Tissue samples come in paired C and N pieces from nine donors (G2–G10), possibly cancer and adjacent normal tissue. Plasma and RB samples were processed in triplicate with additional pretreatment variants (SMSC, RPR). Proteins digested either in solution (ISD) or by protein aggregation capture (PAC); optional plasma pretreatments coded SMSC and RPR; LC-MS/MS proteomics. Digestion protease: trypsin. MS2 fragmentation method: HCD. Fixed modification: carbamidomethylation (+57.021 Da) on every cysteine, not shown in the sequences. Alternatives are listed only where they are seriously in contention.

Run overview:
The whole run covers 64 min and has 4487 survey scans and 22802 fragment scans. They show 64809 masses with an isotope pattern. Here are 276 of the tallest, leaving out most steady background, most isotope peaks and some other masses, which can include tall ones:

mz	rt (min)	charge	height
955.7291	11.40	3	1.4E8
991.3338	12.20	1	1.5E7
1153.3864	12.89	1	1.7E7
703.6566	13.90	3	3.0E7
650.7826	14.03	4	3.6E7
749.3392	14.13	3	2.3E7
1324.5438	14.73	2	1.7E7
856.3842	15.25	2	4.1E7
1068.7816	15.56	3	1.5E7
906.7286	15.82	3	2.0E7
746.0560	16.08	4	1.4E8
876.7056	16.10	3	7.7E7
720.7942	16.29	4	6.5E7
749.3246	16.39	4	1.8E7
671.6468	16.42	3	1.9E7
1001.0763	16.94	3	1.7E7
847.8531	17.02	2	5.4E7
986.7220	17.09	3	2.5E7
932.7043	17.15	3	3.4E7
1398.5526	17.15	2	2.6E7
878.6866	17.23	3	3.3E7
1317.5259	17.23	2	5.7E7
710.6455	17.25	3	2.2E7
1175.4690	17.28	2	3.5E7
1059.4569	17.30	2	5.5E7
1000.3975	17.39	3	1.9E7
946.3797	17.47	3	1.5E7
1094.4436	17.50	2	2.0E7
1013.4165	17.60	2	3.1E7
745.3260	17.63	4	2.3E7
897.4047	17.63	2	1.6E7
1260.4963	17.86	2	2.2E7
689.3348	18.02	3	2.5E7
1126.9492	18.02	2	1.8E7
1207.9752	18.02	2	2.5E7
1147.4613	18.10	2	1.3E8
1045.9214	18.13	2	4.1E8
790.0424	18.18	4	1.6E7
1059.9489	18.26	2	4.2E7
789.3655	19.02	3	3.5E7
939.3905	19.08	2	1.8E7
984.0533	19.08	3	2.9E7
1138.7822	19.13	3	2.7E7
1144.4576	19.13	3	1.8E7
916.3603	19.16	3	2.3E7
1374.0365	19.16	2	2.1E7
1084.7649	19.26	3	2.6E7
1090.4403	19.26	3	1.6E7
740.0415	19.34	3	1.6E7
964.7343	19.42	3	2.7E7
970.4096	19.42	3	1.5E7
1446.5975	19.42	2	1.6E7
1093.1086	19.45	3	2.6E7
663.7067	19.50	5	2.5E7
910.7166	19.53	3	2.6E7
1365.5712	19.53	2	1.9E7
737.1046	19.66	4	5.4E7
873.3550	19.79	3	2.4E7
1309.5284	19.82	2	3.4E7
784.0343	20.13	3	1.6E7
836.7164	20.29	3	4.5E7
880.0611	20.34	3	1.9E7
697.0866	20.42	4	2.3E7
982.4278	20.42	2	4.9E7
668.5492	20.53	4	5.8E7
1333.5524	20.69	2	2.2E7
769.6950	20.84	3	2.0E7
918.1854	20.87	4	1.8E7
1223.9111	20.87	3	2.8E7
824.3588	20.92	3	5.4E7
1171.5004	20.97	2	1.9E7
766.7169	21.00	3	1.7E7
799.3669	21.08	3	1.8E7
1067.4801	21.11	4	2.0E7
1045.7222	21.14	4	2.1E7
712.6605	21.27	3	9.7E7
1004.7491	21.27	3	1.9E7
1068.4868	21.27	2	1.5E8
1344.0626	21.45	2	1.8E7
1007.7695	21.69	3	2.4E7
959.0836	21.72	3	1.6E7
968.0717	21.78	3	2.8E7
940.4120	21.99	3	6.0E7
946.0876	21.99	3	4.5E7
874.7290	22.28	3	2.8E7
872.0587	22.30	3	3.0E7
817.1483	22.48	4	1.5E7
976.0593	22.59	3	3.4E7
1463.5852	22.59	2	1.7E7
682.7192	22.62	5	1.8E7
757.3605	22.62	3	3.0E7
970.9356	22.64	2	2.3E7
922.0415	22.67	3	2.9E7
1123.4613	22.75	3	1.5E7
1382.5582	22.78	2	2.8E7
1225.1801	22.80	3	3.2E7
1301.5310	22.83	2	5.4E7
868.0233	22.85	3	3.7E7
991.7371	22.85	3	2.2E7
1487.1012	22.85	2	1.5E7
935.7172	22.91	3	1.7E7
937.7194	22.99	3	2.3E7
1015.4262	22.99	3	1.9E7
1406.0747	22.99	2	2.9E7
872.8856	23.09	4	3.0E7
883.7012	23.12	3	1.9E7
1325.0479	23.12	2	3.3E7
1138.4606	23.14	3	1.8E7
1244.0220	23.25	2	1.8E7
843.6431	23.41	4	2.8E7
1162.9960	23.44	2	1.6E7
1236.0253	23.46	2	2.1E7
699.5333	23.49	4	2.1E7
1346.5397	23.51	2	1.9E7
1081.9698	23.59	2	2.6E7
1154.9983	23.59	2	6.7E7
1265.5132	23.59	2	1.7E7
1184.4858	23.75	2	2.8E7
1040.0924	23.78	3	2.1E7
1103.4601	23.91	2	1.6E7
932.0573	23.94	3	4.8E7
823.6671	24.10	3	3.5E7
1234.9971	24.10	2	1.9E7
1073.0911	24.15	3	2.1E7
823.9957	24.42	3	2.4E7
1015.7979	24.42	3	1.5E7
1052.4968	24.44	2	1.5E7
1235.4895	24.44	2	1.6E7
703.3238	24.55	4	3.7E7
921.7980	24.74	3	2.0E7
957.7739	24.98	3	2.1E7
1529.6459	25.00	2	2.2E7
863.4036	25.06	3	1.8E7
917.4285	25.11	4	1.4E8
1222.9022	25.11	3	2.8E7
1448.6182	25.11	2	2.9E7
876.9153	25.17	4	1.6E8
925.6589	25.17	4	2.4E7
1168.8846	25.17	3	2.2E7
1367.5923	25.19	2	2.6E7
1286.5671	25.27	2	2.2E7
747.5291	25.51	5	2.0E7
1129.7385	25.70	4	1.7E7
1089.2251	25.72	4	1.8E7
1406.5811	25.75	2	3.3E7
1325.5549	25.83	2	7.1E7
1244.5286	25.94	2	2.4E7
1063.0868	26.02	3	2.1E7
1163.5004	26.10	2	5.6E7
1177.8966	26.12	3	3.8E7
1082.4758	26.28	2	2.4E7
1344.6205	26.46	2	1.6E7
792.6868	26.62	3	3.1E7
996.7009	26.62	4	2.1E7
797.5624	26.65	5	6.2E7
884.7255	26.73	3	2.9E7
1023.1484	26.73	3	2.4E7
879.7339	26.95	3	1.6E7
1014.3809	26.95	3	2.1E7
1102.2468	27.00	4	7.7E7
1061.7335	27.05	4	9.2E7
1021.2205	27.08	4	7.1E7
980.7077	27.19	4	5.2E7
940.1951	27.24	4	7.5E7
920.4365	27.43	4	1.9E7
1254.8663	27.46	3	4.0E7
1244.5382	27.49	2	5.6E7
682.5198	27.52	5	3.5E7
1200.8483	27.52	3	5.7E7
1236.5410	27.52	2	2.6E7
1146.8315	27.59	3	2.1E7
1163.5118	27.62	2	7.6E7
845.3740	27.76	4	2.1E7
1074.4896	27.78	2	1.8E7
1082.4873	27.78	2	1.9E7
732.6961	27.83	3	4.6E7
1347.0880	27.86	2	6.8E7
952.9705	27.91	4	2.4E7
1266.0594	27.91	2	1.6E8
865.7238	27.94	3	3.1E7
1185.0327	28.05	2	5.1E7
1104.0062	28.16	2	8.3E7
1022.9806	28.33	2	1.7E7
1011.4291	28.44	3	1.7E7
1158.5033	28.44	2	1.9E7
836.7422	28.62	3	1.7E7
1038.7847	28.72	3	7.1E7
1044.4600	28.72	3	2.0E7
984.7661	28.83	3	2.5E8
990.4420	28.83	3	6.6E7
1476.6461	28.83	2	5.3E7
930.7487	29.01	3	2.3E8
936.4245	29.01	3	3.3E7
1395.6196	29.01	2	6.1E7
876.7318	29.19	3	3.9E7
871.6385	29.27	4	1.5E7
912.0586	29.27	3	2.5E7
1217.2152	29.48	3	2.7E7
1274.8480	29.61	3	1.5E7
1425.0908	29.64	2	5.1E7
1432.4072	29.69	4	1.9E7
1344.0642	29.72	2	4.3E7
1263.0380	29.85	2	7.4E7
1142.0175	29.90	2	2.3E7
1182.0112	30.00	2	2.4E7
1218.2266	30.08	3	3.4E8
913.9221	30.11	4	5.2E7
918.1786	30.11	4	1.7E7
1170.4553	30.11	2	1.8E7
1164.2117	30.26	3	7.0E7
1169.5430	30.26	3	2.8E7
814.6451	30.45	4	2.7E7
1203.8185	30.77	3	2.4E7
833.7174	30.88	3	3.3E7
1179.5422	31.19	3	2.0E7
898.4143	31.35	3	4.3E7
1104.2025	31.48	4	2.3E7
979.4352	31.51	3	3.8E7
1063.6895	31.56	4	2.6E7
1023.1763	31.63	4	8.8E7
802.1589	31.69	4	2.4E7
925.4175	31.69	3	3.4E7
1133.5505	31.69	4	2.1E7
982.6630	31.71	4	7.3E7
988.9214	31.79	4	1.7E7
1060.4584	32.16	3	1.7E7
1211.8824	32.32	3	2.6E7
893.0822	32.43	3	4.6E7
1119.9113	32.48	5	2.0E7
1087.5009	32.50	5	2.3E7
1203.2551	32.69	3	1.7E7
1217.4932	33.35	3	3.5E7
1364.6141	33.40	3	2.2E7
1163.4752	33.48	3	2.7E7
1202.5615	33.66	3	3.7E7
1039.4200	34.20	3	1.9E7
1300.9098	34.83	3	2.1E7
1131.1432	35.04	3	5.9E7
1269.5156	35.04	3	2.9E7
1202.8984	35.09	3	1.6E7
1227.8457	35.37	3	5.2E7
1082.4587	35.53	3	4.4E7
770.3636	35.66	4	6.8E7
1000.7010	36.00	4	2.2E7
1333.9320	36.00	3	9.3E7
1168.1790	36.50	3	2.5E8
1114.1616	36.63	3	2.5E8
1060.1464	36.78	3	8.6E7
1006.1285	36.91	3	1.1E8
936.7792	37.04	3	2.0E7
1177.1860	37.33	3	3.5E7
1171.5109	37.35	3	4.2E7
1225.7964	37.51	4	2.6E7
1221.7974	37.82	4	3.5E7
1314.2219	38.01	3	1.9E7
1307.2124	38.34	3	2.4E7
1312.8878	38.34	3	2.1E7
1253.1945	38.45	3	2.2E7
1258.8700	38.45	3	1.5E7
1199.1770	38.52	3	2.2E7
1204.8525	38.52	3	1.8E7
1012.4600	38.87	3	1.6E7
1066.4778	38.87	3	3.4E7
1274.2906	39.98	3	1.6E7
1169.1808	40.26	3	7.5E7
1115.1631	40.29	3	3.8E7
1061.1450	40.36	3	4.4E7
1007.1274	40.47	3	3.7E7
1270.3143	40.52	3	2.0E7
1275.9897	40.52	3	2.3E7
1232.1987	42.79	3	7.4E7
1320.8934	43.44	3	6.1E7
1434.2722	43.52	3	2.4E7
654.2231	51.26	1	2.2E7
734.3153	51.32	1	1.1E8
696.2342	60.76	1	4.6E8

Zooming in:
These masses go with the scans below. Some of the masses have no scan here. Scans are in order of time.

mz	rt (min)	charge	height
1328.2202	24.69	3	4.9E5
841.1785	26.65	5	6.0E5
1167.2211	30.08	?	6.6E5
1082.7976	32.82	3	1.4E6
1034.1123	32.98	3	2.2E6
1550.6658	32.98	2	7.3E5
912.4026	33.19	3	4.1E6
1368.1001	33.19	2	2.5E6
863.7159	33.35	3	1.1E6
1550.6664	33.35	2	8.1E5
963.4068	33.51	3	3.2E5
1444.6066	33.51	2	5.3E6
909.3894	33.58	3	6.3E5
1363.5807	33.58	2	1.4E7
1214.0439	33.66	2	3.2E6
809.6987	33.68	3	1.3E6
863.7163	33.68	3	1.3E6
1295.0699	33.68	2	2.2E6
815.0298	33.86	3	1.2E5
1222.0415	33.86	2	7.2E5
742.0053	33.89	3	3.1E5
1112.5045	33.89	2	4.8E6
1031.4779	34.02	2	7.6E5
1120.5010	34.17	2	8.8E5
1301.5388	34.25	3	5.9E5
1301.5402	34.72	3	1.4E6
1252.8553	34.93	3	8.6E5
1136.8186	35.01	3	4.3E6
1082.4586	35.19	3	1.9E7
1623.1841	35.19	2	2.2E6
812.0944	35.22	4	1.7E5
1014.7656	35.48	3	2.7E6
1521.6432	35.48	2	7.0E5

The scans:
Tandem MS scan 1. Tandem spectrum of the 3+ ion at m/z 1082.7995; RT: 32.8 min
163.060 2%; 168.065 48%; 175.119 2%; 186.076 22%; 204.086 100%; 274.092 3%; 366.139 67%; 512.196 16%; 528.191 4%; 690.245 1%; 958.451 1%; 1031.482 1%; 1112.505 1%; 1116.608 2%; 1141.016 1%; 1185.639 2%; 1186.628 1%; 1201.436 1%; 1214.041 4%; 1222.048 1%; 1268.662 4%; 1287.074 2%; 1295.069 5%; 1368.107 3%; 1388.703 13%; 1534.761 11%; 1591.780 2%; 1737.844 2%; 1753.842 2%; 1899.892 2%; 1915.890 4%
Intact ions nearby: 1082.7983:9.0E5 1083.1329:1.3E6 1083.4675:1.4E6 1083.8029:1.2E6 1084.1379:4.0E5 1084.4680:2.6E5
Sequence: not identified

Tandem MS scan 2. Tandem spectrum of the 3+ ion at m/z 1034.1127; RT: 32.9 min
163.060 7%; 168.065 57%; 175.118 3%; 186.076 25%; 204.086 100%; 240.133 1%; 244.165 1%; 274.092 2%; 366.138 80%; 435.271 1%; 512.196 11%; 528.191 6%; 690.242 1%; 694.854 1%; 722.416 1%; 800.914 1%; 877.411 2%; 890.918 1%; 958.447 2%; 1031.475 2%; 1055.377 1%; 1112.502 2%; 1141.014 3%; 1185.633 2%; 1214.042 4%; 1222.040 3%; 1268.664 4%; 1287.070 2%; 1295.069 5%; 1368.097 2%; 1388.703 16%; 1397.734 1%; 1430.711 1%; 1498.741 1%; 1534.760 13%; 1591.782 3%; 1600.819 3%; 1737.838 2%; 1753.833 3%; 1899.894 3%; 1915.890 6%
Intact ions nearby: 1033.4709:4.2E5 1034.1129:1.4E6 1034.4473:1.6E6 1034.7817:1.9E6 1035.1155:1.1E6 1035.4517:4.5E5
Sequence: SYNVTSVLFR carrying about 1915 Da of N-glycan of unsettled composition
Match probability: 90%
Fragment annotation: 204.086 -> oxonium HexNAc, 366.138 -> oxonium HexHexNAc, 168.065 -> oxonium HexNAc-2H2O, 186.076 -> oxonium HexNAc-H2O, 1388.703 -> Y1, 1534.760 -> Y1+Fuc, 512.196 -> oxonium HexHexNAcFuc, 1915.890 -> Y4, 528.191 -> oxonium Hex2HexNAc, 1753.833 -> Y3, 175.118 -> y1, 1591.782 -> Y2, 1737.838 -> Y2+Fuc, 1185.633 -> Y0, 958.447 -> Y4^2, 877.411 -> Y3^2, 722.416 -> y6, 694.854 -> Y1^2, 435.271 -> y3

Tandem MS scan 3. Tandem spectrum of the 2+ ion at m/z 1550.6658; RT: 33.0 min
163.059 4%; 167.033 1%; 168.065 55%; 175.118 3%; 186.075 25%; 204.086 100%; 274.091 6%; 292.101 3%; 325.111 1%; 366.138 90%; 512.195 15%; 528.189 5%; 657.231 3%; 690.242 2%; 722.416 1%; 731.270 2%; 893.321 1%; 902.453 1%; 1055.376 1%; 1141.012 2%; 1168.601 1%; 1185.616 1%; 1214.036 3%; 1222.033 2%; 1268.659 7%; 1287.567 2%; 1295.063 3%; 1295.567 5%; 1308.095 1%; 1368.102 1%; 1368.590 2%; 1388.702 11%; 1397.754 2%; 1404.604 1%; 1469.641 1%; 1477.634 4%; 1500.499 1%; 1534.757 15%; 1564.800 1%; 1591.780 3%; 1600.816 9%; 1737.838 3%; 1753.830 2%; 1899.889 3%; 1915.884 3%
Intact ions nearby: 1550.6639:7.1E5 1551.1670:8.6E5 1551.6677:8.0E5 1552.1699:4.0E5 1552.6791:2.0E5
Sequence: SYNVTSVLFR carrying about 1915 Da of N-glycan of unsettled composition
Match probability: 90%
Fragment annotation: 204.086 -> oxonium HexNAc, 366.138 -> oxonium HexHexNAc, 168.065 -> oxonium HexNAc-2H2O, 186.075 -> oxonium HexNAc-H2O, 1534.757 -> Y1+Fuc, 512.195 -> oxonium HexHexNAcFuc, 1388.702 -> Y1, 528.189 -> oxonium Hex2HexNAc, 175.118 -> y1, 1915.884 -> Y4, 1737.838 -> Y2+Fuc, 1591.780 -> Y2, 1753.830 -> Y3, 1185.616 -> Y0, 722.416 -> y6

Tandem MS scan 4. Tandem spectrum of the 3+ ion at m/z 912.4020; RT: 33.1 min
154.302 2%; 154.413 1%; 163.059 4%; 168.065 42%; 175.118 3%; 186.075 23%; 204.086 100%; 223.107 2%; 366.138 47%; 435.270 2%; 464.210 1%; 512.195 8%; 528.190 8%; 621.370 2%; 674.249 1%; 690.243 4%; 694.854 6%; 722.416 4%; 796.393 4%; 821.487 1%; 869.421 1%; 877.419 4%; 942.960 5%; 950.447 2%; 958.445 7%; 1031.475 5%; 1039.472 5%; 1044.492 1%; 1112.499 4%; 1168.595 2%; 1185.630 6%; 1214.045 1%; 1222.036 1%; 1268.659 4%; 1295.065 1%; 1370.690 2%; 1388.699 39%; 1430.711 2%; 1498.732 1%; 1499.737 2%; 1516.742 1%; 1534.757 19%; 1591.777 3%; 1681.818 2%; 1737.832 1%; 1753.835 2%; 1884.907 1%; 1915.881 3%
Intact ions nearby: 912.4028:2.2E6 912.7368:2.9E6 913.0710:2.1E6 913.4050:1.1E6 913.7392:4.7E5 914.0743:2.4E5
Sequence: SYNVTSVLFR carrying about 1550 Da of N-glycan of unsettled composition
Match probability: 90%
Fragment annotation: 204.086 -> oxonium HexNAc, 366.138 -> oxonium HexHexNAc, 168.065 -> oxonium HexNAc-2H2O, 1388.699 -> Y1, 186.075 -> oxonium HexNAc-H2O, 1534.757 -> Y1+Fuc, 512.195 -> oxonium HexHexNAcFuc, 528.190 -> oxonium Hex2HexNAc, 958.445 -> Y4^2, 694.854 -> Y1^2, 1185.630 -> Y0, 1039.472 -> Y5^2, 877.419 -> Y3^2, 722.416 -> y6, 796.393 -> Y2^2, 175.118 -> y1, 1591.777 -> Y2, 1915.881 -> Y4, 435.270 -> y3, 621.370 -> y5, 1753.835 -> Y3, 223.107 -> a2, 821.487 -> y7, 1737.832 -> Y2+Fuc, 464.210 -> b4, 869.421 -> Y2+Fuc^2

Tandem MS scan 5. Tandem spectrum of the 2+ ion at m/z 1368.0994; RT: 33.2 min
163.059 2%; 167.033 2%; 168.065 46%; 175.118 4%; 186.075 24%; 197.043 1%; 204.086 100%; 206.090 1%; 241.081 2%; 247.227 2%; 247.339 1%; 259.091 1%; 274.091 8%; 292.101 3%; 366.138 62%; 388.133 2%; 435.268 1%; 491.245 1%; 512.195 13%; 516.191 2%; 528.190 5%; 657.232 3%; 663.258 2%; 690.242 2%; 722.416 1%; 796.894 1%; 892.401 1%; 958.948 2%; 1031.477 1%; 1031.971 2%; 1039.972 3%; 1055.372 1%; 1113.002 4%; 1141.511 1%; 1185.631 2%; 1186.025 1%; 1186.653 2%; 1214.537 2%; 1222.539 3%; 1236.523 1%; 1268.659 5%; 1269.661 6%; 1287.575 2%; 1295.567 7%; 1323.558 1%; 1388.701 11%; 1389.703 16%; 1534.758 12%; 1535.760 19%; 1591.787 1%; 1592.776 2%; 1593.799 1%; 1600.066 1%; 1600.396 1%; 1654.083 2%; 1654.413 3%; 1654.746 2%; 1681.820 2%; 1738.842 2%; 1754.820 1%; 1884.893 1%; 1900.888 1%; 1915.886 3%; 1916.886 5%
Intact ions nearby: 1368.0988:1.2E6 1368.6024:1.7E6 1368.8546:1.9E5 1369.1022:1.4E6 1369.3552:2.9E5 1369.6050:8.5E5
Sequence: SYNVTSVLFR, glycosylated (about 1550 Da of glycan, composition uncertain)
Match probability: 90%
Fragment annotation: 204.086 -> oxonium HexNAc, 366.138 -> oxonium HexHexNAc, 168.065 -> oxonium HexNAc-2H2O, 186.075 -> oxonium HexNAc-H2O, 1535.760 -> Y1+Fuc+i, 1389.703 -> Y1+i, 512.195 -> oxonium HexHexNAcFuc, 1534.758 -> Y1+Fuc, 1388.701 -> Y1, 1916.886 -> Y4+i, 528.190 -> oxonium Hex2HexNAc, 175.118 -> y1, 1915.886 -> Y4, 1185.631 -> Y0, 435.268 -> y3, 1591.787 -> Y2, 722.416 -> y6

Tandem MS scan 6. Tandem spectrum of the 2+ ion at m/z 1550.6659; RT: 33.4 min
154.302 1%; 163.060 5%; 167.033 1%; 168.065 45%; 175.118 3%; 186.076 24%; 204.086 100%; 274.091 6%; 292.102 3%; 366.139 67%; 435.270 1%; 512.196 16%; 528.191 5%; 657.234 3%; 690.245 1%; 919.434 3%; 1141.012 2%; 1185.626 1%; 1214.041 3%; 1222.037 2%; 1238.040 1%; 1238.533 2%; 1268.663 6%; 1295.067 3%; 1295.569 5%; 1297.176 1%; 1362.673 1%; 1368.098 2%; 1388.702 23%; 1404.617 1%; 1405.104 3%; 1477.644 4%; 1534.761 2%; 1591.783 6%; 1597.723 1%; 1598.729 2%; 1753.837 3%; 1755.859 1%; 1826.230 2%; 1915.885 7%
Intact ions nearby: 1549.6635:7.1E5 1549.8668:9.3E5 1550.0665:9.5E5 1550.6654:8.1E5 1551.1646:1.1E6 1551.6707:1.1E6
Sequence: SYNVTSVLFR with an N-glycan of about 1915 Da, composition not settled
Match probability: 90%
Fragment annotation: 204.086 -> oxonium HexNAc, 366.139 -> oxonium HexHexNAc, 168.065 -> oxonium HexNAc-2H2O, 186.076 -> oxonium HexNAc-H2O, 1388.702 -> Y1, 512.196 -> oxonium HexHexNAcFuc, 1915.885 -> Y4, 1591.783 -> Y2, 528.191 -> oxonium Hex2HexNAc, 1753.837 -> Y3, 175.118 -> y1, 1534.761 -> Y1+Fuc, 1185.626 -> Y0, 435.270 -> y3

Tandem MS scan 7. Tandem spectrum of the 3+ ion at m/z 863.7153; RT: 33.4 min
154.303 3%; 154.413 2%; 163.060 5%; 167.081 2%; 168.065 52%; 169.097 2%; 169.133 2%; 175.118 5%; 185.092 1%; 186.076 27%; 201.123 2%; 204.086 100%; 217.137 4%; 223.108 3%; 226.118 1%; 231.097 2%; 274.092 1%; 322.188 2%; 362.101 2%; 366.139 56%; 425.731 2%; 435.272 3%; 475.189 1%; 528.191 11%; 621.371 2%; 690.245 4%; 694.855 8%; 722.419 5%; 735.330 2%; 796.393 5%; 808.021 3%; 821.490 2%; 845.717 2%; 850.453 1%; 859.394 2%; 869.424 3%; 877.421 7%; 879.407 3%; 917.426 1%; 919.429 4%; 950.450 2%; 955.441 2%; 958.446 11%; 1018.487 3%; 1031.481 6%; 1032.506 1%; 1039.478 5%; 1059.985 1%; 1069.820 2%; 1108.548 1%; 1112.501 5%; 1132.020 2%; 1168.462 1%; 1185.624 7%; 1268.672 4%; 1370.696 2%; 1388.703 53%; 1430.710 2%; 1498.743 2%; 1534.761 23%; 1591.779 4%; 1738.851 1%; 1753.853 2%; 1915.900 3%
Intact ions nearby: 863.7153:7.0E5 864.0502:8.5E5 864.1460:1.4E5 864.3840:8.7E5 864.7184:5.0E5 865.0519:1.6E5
Sequence: SYN(HexNAc3Hex4Fuc1)VTSVLFR
Match probability: 90%
Fragment annotation: 204.086 -> oxonium HexNAc, 366.139 -> oxonium HexHexNAc, 1388.703 -> Y1, 168.065 -> oxonium HexNAc-2H2O, 186.076 -> oxonium HexNAc-H2O, 1534.761 -> Y1+Fuc, 958.446 -> Y4^2, 528.191 -> oxonium Hex2HexNAc, 694.855 -> Y1^2, 1185.624 -> Y0, 877.421 -> Y3^2, 1039.478 -> Y5^2, 722.419 -> y6, 796.393 -> Y2^2, 175.118 -> y1, 1591.779 -> Y2, 435.272 -> y3, 223.108 -> a2, 869.424 -> Y2+Fuc^2, 1915.900 -> Y4, 621.371 -> y5, 821.490 -> y7, 201.123 -> internal VT, 1753.853 -> Y3, 322.188 -> y2

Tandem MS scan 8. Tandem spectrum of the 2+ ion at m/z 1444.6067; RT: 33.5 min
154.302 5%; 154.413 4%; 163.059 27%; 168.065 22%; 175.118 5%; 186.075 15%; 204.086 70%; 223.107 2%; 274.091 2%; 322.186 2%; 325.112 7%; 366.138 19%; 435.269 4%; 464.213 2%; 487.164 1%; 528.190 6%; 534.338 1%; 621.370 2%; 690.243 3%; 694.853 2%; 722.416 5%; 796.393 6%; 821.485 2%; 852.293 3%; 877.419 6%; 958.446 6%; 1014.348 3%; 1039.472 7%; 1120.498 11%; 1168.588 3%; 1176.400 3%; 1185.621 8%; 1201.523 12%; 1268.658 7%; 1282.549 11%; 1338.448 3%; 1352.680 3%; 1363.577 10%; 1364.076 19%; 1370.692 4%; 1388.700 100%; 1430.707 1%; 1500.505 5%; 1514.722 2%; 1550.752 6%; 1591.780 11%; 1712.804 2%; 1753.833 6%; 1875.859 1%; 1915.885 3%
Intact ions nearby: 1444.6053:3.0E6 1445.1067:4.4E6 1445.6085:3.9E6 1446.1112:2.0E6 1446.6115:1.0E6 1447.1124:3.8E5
Sequence: SYN(HexNAc2Hex8)VTSVLFR
Match probability: 90%
Fragment annotation: 1388.700 -> Y1, 204.086 -> oxonium HexNAc, 168.065 -> oxonium HexNAc-2H2O, 366.138 -> oxonium HexHexNAc, 186.075 -> oxonium HexNAc-H2O, 1591.780 -> Y2, 1185.621 -> Y0, 1039.472 -> Y5^2, 528.190 -> oxonium Hex2HexNAc, 796.393 -> Y2^2, 877.419 -> Y3^2, 1753.833 -> Y3, 958.446 -> Y4^2, 175.118 -> y1, 722.416 -> y6, 435.269 -> y3, 1915.885 -> Y4, 621.370 -> y5, 694.853 -> Y1^2, 223.107 -> a2, 322.186 -> y2, 821.485 -> y7, 464.213 -> b4, 534.338 -> y4

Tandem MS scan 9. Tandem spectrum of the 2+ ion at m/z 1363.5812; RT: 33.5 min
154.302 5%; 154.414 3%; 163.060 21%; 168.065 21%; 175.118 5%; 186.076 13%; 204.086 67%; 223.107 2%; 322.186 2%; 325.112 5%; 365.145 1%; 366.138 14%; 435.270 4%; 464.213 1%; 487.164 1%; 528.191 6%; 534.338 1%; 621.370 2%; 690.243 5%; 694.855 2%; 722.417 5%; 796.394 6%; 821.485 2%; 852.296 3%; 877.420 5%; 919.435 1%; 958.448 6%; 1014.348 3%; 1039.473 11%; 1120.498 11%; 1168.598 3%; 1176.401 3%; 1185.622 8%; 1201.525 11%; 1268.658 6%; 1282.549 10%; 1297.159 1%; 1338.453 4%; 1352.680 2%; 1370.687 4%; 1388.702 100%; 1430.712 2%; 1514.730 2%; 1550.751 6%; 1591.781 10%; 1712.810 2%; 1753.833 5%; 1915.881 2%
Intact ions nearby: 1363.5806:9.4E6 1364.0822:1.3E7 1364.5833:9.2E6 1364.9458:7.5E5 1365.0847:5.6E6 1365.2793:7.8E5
Sequence: SYN(HexNAc2Hex7)VTSVLFR
Match probability: 90%
Fragment annotation: 1388.702 -> Y1, 204.086 -> oxonium HexNAc, 168.065 -> oxonium HexNAc-2H2O, 366.138 -> oxonium HexHexNAc, 186.076 -> oxonium HexNAc-H2O, 1039.473 -> Y5^2, 1591.781 -> Y2, 1185.622 -> Y0, 796.394 -> Y2^2, 958.448 -> Y4^2, 528.191 -> oxonium Hex2HexNAc, 877.420 -> Y3^2, 175.118 -> y1, 722.417 -> y6, 1753.833 -> Y3, 435.270 -> y3, 621.370 -> y5, 223.107 -> a2, 1915.881 -> Y4, 694.855 -> Y1^2, 821.485 -> y7, 322.186 -> y2, 534.338 -> y4, 464.213 -> b4, 365.145 -> b3

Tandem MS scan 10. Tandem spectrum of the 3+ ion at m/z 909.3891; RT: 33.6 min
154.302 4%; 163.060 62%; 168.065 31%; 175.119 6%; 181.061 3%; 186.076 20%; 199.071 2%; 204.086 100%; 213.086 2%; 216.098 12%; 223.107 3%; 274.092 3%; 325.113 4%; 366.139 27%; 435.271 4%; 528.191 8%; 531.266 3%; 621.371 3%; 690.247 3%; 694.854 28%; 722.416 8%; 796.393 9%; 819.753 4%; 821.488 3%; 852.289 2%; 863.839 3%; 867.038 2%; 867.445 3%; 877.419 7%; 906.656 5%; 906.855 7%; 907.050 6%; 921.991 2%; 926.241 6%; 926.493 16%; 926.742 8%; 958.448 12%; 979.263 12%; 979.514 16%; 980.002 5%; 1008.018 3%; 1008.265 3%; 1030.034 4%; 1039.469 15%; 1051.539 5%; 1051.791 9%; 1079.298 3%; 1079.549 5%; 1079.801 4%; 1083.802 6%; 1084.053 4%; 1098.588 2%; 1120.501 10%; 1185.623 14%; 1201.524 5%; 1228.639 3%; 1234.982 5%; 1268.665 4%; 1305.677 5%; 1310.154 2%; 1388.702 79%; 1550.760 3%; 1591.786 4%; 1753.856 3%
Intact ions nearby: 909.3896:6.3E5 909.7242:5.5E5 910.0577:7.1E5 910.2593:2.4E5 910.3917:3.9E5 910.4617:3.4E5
Sequence: SYN(HexNAc2Hex7)VTSVLFR
Match probability: 90%
Fragment annotation: 204.086 -> oxonium HexNAc, 1388.702 -> Y1, 168.065 -> oxonium HexNAc-2H2O, 694.854 -> Y1^2, 366.139 -> oxonium HexHexNAc, 186.076 -> oxonium HexNAc-H2O, 1039.469 -> Y5^2, 1185.623 -> Y0, 958.448 -> Y4^2, 796.393 -> Y2^2, 528.191 -> oxonium Hex2HexNAc, 722.416 -> y6, 877.419 -> Y3^2, 175.119 -> y1, 435.271 -> y3, 1591.786 -> Y2, 223.107 -> a2, 531.266 -> Y2^3, 821.488 -> y7, 621.371 -> y5, 1098.588 -> y9

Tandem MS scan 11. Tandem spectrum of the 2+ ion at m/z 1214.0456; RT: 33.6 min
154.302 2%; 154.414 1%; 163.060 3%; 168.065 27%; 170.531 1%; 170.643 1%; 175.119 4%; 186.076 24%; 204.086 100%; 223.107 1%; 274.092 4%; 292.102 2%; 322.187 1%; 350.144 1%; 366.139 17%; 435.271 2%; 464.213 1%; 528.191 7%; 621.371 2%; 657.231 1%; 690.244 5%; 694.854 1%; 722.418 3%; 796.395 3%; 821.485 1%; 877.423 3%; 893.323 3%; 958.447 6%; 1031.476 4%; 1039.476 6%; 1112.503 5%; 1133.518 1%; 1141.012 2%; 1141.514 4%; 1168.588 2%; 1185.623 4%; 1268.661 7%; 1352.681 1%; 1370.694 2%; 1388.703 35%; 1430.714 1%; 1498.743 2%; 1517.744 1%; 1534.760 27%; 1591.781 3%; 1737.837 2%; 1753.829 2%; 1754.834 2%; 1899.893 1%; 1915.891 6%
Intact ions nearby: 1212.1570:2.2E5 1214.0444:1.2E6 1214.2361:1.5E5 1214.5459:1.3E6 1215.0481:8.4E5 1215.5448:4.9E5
Sequence: SYNVTSVLFR carrying about 1241 Da of N-glycan of unsettled composition
Match probability: 90%
Fragment annotation: 204.086 -> oxonium HexNAc, 1388.703 -> Y1, 1534.760 -> Y1+Fuc, 168.065 -> oxonium HexNAc-2H2O, 186.076 -> oxonium HexNAc-H2O, 366.139 -> oxonium HexHexNAc, 528.191 -> oxonium Hex2HexNAc, 1039.476 -> Y5^2, 1915.891 -> Y4, 958.447 -> Y4^2, 175.119 -> y1, 1185.623 -> Y0, 1591.781 -> Y2, 877.423 -> Y3^2, 796.395 -> Y2^2, 722.418 -> y6, 1737.837 -> Y2+Fuc, 1754.834 -> Y3+i, 435.271 -> y3, 1753.829 -> Y3, 621.371 -> y5, 694.854 -> Y1^2, 322.187 -> y2, 821.485 -> y7, 464.213 -> b4, 223.107 -> a2

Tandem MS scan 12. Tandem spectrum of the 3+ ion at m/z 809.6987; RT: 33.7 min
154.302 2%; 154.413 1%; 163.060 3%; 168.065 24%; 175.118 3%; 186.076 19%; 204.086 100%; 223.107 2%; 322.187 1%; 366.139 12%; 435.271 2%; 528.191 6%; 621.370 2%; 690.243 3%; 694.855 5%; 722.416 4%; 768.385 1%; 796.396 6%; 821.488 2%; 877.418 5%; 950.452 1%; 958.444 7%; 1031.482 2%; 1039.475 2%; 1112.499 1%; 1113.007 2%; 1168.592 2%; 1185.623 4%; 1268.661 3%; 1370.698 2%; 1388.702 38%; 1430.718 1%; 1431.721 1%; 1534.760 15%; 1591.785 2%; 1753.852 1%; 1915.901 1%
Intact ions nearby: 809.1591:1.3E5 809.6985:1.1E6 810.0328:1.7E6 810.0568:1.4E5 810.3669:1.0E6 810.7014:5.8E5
Sequence: SYN(HexNAc3Hex3Fuc1)VTSVLFR
Match probability: 90%
Fragment annotation: 204.086 -> oxonium HexNAc, 1388.702 -> Y1, 168.065 -> oxonium HexNAc-2H2O, 186.076 -> oxonium HexNAc-H2O, 1534.760 -> Y1+Fuc, 366.139 -> oxonium HexHexNAc, 958.444 -> Y4^2, 528.191 -> oxonium Hex2HexNAc, 796.396 -> Y2^2, 694.855 -> Y1^2, 877.418 -> Y3^2, 1185.623 -> Y0, 722.416 -> y6, 175.118 -> y1, 1591.785 -> Y2, 1039.475 -> Y5^2, 223.107 -> a2, 621.370 -> y5, 821.488 -> y7, 435.271 -> y3, 322.187 -> y2, 1915.901 -> Y4

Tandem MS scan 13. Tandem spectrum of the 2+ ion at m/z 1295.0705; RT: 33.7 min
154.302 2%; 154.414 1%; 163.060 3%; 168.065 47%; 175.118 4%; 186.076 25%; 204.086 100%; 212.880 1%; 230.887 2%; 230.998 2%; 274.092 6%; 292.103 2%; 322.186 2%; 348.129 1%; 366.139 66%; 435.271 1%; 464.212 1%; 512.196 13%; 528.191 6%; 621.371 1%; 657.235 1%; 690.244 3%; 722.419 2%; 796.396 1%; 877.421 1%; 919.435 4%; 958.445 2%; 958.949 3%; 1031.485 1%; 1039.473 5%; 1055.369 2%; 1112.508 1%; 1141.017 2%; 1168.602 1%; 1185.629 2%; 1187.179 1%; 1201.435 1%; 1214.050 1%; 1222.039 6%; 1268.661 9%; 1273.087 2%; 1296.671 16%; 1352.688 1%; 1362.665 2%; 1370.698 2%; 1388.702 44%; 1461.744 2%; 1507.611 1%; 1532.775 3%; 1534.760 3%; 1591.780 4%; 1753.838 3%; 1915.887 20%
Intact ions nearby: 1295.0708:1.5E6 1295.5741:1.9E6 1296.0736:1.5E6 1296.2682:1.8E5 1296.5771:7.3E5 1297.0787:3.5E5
Sequence: SYNVTSVLFR with an N-glycan of about 1404 Da, composition not settled
Match probability: 90%
Fragment annotation: 204.086 -> oxonium HexNAc, 366.139 -> oxonium HexHexNAc, 168.065 -> oxonium HexNAc-2H2O, 1388.702 -> Y1, 186.076 -> oxonium HexNAc-H2O, 1915.887 -> Y4, 512.196 -> oxonium HexHexNAcFuc, 528.191 -> oxonium Hex2HexNAc, 1039.473 -> Y5^2, 1591.780 -> Y2, 175.118 -> y1, 1534.760 -> Y1+Fuc, 958.949 -> Y4^2+i, 1753.838 -> Y3, 958.445 -> Y4^2, 1185.629 -> Y0, 322.186 -> y2, 722.419 -> y6, 435.271 -> y3, 621.371 -> y5, 877.421 -> Y3^2, 464.212 -> b4, 796.396 -> Y2^2

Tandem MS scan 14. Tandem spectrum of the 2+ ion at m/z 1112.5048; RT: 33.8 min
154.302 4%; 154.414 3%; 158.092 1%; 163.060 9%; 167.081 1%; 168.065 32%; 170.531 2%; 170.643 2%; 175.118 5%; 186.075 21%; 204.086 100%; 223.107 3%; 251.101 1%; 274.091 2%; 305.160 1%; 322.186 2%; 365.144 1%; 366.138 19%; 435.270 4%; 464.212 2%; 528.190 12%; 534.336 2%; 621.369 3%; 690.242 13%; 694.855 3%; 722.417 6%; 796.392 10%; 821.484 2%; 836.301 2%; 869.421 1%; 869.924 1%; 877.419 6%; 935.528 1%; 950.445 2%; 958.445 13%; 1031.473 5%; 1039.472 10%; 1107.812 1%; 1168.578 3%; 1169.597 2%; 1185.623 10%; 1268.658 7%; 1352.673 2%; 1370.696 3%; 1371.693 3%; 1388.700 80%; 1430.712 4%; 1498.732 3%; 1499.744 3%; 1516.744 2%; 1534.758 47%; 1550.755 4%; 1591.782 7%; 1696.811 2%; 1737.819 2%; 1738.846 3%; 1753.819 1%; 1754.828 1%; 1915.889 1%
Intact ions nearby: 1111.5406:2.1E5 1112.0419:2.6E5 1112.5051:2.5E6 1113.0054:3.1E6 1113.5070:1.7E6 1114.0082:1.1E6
Sequence: SYN(HexNAc2Hex3Fuc1)VTSVLFR
Match probability: 90%
Fragment annotation: 204.086 -> oxonium HexNAc, 1388.700 -> Y1, 1534.758 -> Y1+Fuc, 168.065 -> oxonium HexNAc-2H2O, 186.075 -> oxonium HexNAc-H2O, 366.138 -> oxonium HexHexNAc, 958.445 -> Y4^2, 528.190 -> oxonium Hex2HexNAc, 1185.623 -> Y0, 1039.472 -> Y5^2, 796.392 -> Y2^2, 1591.782 -> Y2, 722.417 -> y6, 877.419 -> Y3^2, 175.118 -> y1, 435.270 -> y3, 694.855 -> Y1^2, 621.369 -> y5, 223.107 -> a2, 821.484 -> y7, 322.186 -> y2, 464.212 -> b4, 534.336 -> y4, 305.160 -> y2-NH3, 869.924 -> Y2+Fuc^2+i, 365.144 -> b3, 1754.828 -> Y3+i, 1915.889 -> Y4, 869.421 -> Y2+Fuc^2, 251.101 -> b2, 158.092 -> y1-NH3, 935.528 -> y8, 1753.819 -> Y3

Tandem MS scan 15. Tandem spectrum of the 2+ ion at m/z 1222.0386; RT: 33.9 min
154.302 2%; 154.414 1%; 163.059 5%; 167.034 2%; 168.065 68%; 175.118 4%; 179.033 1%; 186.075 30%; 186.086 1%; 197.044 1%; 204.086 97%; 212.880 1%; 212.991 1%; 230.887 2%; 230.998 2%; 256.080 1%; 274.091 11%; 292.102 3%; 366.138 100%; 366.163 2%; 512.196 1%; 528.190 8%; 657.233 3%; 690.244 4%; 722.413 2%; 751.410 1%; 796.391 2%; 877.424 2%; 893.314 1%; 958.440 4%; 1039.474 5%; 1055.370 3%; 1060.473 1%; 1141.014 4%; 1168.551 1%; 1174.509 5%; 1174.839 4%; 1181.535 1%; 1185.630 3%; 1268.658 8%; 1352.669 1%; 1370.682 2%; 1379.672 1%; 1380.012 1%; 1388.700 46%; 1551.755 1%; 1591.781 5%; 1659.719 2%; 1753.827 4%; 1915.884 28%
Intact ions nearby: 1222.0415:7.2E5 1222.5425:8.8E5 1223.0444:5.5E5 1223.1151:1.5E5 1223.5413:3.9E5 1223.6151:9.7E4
Sequence: SYNVTSVLFR plus an N-glycan near 1257 Da; its composition is open
Match probability: 90%
Fragment annotation: 366.138 -> oxonium HexHexNAc, 204.086 -> oxonium HexNAc, 168.065 -> oxonium HexNAc-2H2O, 1388.700 -> Y1, 186.075 -> oxonium HexNAc-H2O, 1915.884 -> Y4, 528.190 -> oxonium Hex2HexNAc, 1591.781 -> Y2, 1039.474 -> Y5^2, 175.118 -> y1, 1753.827 -> Y3, 958.440 -> Y4^2, 1185.630 -> Y0, 877.424 -> Y3^2, 796.391 -> Y2^2, 722.413 -> y6

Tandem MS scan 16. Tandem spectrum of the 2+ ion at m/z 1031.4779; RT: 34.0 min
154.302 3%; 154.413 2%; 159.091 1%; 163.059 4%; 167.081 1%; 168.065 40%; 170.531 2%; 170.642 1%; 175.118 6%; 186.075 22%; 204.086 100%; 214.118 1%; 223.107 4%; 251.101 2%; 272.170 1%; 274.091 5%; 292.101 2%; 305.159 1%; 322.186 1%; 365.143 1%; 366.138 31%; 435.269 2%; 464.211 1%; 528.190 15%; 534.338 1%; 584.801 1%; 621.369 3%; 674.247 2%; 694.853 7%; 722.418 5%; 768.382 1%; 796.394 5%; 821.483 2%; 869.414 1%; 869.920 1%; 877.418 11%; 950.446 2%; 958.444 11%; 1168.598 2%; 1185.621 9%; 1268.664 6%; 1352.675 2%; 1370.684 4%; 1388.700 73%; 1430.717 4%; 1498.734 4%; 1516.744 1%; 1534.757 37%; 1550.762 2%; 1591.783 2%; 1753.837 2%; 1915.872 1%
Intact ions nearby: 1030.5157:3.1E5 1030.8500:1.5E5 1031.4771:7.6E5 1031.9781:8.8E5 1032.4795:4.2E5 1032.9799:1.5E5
Sequence: SYNVTSVLFR, glycosylated (about 876 Da of glycan, composition uncertain)
Match probability: 90%
Fragment annotation: 204.086 -> oxonium HexNAc, 1388.700 -> Y1, 168.065 -> oxonium HexNAc-2H2O, 1534.757 -> Y1+Fuc, 366.138 -> oxonium HexHexNAc, 186.075 -> oxonium HexNAc-H2O, 528.190 -> oxonium Hex2HexNAc, 958.444 -> Y4^2, 877.418 -> Y3^2, 1185.621 -> Y0, 694.853 -> Y1^2, 175.118 -> y1, 796.394 -> Y2^2, 722.418 -> y6, 223.107 -> a2, 621.369 -> y5, 821.483 -> y7, 1753.837 -> Y3, 435.269 -> y3, 1591.783 -> Y2, 251.101 -> b2, 322.186 -> y2, 1915.872 -> Y4, 464.211 -> b4, 534.338 -> y4, 869.920 -> Y2+Fuc^2+i, 365.143 -> b3, 305.159 -> y2-NH3, 869.414 -> Y2+Fuc^2, 214.118 -> internal NV

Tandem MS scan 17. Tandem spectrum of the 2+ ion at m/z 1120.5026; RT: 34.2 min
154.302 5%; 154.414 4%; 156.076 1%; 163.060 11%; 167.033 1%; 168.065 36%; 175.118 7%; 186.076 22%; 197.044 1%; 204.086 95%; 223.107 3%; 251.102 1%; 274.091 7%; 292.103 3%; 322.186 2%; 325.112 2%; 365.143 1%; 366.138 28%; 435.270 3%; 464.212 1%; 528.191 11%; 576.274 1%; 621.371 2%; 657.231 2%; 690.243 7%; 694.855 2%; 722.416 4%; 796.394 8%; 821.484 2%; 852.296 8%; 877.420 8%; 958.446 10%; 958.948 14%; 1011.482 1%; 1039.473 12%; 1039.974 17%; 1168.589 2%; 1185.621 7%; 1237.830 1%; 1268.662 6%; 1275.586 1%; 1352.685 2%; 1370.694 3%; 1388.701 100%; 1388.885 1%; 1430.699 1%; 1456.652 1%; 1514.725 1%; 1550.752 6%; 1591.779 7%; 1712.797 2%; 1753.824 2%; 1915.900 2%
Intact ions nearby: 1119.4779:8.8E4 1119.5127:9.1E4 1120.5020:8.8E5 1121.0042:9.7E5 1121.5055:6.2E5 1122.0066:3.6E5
Sequence: SYNVTSVLFR, glycosylated (about 1054 Da of glycan, composition uncertain)
Match probability: 90%
Fragment annotation: 1388.701 -> Y1, 204.086 -> oxonium HexNAc, 168.065 -> oxonium HexNAc-2H2O, 366.138 -> oxonium HexHexNAc, 186.076 -> oxonium HexNAc-H2O, 1039.974 -> Y5^2+i, 958.948 -> Y4^2+i, 1039.473 -> Y5^2, 528.191 -> oxonium Hex2HexNAc, 958.446 -> Y4^2, 877.420 -> Y3^2, 796.394 -> Y2^2, 175.118 -> y1, 1591.779 -> Y2, 1185.621 -> Y0, 722.416 -> y6, 223.107 -> a2, 435.270 -> y3, 821.484 -> y7, 694.855 -> Y1^2, 621.371 -> y5, 322.186 -> y2, 1753.824 -> Y3, 251.102 -> b2, 365.143 -> b3, 464.212 -> b4

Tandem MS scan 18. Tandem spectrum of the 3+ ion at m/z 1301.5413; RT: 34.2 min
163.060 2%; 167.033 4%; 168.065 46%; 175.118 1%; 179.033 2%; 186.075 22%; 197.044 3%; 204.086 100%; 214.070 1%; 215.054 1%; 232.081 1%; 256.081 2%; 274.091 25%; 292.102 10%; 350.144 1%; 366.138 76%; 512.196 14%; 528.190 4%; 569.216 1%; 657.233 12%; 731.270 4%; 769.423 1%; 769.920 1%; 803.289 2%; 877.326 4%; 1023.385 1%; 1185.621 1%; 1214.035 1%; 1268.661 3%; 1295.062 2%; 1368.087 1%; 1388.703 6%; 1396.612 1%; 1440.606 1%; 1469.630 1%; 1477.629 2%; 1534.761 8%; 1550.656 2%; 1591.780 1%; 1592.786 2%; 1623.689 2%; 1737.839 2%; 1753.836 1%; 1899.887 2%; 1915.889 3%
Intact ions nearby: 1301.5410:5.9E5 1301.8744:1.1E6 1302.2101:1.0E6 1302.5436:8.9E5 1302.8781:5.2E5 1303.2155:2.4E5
Sequence: not identified

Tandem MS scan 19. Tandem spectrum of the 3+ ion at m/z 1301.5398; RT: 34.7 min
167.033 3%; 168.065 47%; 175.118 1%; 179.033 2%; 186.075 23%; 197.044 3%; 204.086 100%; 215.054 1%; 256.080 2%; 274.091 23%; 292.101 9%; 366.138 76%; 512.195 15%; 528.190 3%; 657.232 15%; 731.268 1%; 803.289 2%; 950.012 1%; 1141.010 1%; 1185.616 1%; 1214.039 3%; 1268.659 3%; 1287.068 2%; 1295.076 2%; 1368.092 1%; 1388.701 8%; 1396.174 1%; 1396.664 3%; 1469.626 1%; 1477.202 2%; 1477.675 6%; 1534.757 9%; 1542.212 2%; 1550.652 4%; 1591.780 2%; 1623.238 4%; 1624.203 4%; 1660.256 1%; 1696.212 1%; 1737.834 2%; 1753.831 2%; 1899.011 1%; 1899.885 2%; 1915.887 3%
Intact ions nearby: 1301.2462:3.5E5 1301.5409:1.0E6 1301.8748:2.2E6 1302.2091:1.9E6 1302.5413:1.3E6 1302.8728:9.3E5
Sequence: none found

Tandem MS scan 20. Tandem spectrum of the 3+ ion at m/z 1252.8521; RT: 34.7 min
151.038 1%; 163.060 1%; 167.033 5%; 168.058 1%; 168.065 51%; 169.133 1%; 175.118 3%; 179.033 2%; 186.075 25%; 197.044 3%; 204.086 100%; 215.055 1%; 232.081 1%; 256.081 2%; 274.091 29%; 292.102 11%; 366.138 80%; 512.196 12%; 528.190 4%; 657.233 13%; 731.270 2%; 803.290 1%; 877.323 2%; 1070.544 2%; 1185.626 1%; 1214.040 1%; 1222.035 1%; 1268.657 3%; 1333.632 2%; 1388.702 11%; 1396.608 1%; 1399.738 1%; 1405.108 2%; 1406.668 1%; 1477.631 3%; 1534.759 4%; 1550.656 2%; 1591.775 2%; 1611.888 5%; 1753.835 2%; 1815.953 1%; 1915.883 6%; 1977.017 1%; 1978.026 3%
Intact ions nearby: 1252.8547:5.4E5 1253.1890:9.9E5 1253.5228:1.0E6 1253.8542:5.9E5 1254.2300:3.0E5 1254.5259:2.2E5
Sequence: unassigned

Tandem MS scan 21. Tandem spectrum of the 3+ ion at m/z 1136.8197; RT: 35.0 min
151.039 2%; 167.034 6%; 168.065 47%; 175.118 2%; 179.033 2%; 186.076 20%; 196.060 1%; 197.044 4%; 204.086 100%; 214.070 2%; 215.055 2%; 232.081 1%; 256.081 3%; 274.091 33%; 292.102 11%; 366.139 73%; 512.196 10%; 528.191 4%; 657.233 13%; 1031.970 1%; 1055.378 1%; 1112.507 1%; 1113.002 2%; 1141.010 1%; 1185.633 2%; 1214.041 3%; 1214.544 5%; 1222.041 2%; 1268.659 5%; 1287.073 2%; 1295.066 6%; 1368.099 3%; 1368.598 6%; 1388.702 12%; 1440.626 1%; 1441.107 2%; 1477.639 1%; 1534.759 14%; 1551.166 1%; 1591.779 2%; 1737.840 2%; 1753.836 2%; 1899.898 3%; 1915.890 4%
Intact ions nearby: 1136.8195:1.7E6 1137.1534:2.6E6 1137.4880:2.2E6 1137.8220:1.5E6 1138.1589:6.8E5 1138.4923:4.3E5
Sequence: no reliable match

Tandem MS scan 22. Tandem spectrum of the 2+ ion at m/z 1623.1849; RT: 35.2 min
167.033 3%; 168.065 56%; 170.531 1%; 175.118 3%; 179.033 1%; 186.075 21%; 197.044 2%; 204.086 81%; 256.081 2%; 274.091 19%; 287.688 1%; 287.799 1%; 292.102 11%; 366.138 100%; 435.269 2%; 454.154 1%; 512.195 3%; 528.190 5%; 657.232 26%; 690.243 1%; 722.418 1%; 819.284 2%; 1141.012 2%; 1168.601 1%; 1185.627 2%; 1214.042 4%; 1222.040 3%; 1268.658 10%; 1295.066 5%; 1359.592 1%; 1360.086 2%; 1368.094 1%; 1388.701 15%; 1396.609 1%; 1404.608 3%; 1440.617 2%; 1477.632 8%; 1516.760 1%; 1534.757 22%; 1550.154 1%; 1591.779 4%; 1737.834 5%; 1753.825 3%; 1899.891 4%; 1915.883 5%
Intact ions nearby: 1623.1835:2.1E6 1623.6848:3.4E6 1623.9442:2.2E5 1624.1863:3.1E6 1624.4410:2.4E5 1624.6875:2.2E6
Sequence: SYN(HexNAc4Hex5Fuc1NeuAc1)VTSVLFR
Match probability: 90%
Fragment annotation: 366.138 -> oxonium HexHexNAc, 204.086 -> oxonium HexNAc, 168.065 -> oxonium HexNAc-2H2O, 657.232 -> oxonium HexHexNAcNeuAc, 1534.757 -> Y1+Fuc, 186.075 -> oxonium HexNAc-H2O, 274.091 -> oxonium NeuAc-H2O, 1388.701 -> Y1, 292.102 -> oxonium NeuAc, 1915.883 -> Y4, 1737.834 -> Y2+Fuc, 528.190 -> oxonium Hex2HexNAc, 1591.779 -> Y2, 175.118 -> y1, 1753.825 -> Y3, 512.195 -> oxonium HexHexNAcFuc, 1185.627 -> Y0, 435.269 -> y3, 722.418 -> y6

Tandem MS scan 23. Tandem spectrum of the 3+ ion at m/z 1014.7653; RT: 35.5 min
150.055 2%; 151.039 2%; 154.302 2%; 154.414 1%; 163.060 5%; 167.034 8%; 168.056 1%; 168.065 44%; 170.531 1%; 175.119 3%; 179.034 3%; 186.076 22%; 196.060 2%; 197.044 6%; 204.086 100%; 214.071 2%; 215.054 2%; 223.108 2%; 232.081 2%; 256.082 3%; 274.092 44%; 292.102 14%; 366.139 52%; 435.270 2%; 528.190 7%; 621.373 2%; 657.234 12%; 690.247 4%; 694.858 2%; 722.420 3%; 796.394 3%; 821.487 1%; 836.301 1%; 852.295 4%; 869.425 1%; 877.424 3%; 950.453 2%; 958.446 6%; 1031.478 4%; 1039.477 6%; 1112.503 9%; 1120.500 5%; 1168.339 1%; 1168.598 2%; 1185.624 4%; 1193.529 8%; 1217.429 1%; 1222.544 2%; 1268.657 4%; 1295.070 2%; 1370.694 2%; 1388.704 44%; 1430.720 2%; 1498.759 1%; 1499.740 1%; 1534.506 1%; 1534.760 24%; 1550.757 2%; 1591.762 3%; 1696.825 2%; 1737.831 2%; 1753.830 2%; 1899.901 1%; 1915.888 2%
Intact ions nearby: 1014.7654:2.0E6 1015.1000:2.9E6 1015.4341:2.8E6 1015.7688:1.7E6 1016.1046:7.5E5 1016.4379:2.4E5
Sequence: SYN(HexNAc3Hex5Fuc1NeuAc1)VTSVLFR
Match probability: 90%
Fragment annotation: 204.086 -> oxonium HexNAc, 366.139 -> oxonium HexHexNAc, 274.092 -> oxonium NeuAc-H2O, 168.065 -> oxonium HexNAc-2H2O, 1388.704 -> Y1, 1534.760 -> Y1+Fuc, 186.076 -> oxonium HexNAc-H2O, 292.102 -> oxonium NeuAc, 657.234 -> oxonium HexHexNAcNeuAc, 528.190 -> oxonium Hex2HexNAc, 1039.477 -> Y5^2, 958.446 -> Y4^2, 1185.624 -> Y0, 175.119 -> y1, 722.420 -> y6, 796.394 -> Y2^2, 877.424 -> Y3^2, 1753.830 -> Y3, 1737.831 -> Y2+Fuc, 1915.888 -> Y4, 694.858 -> Y1^2, 435.270 -> y3, 621.373 -> y5, 223.108 -> a2, 821.487 -> y7, 869.425 -> Y2+Fuc^2

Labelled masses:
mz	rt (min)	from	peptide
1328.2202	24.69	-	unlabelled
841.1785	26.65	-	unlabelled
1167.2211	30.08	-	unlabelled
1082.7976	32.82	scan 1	unlabelled
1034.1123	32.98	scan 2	SYNVTSVLFR, glycosylated (about 1915 Da of glycan, composition uncertain)
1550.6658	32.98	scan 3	SYNVTSVLFR, glycosylated (about 1915 Da of glycan, composition uncertain)
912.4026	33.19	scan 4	SYNVTSVLFR carrying about 1550 Da of N-glycan of unsettled composition
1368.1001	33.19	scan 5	SYNVTSVLFR carrying about 1550 Da of N-glycan of unsettled composition
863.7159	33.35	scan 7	SYN(HexNAc3Hex4Fuc1)VTSVLFR
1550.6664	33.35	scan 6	SYNVTSVLFR with an N-glycan of about 1915 Da, composition not settled
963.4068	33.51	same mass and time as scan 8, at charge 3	SYN(HexNAc2Hex8)VTSVLFR
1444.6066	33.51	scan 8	SYN(HexNAc2Hex8)VTSVLFR
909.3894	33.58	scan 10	SYN(HexNAc2Hex7)VTSVLFR
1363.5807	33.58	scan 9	SYN(HexNAc2Hex7)VTSVLFR
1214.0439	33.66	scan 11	SYNVTSVLFR, glycosylated (about 1241 Da of glycan, composition uncertain)
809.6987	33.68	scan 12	SYN(HexNAc3Hex3Fuc1)VTSVLFR
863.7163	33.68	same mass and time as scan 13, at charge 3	SYNVTSVLFR carrying about 1404 Da of N-glycan of unsettled composition
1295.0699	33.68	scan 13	SYNVTSVLFR carrying about 1404 Da of N-glycan of unsettled composition
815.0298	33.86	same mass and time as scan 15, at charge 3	SYNVTSVLFR with an N-glycan of about 1257 Da, composition not settled
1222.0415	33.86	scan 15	SYNVTSVLFR with an N-glycan of about 1257 Da, composition not settled
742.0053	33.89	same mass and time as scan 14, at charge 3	SYN(HexNAc2Hex3Fuc1)VTSVLFR
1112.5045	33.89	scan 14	SYN(HexNAc2Hex3Fuc1)VTSVLFR
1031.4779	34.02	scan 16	SYNVTSVLFR, glycosylated (about 876 Da of glycan, composition uncertain)
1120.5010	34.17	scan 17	SYNVTSVLFR with an N-glycan of about 1054 Da, composition not settled
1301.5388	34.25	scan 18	unlabelled
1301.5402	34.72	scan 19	unlabelled
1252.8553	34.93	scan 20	unlabelled
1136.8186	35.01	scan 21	unlabelled
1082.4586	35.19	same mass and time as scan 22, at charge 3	SYN(HexNAc4Hex5Fuc1NeuAc1)VTSVLFR
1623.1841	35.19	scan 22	SYN(HexNAc4Hex5Fuc1NeuAc1)VTSVLFR
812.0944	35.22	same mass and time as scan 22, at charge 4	SYN(HexNAc4Hex5Fuc1NeuAc1)VTSVLFR
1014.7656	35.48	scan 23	SYN(HexNAc3Hex5Fuc1NeuAc1)VTSVLFR
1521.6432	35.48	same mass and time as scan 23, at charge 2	SYN(HexNAc3Hex5Fuc1NeuAc1)VTSVLFR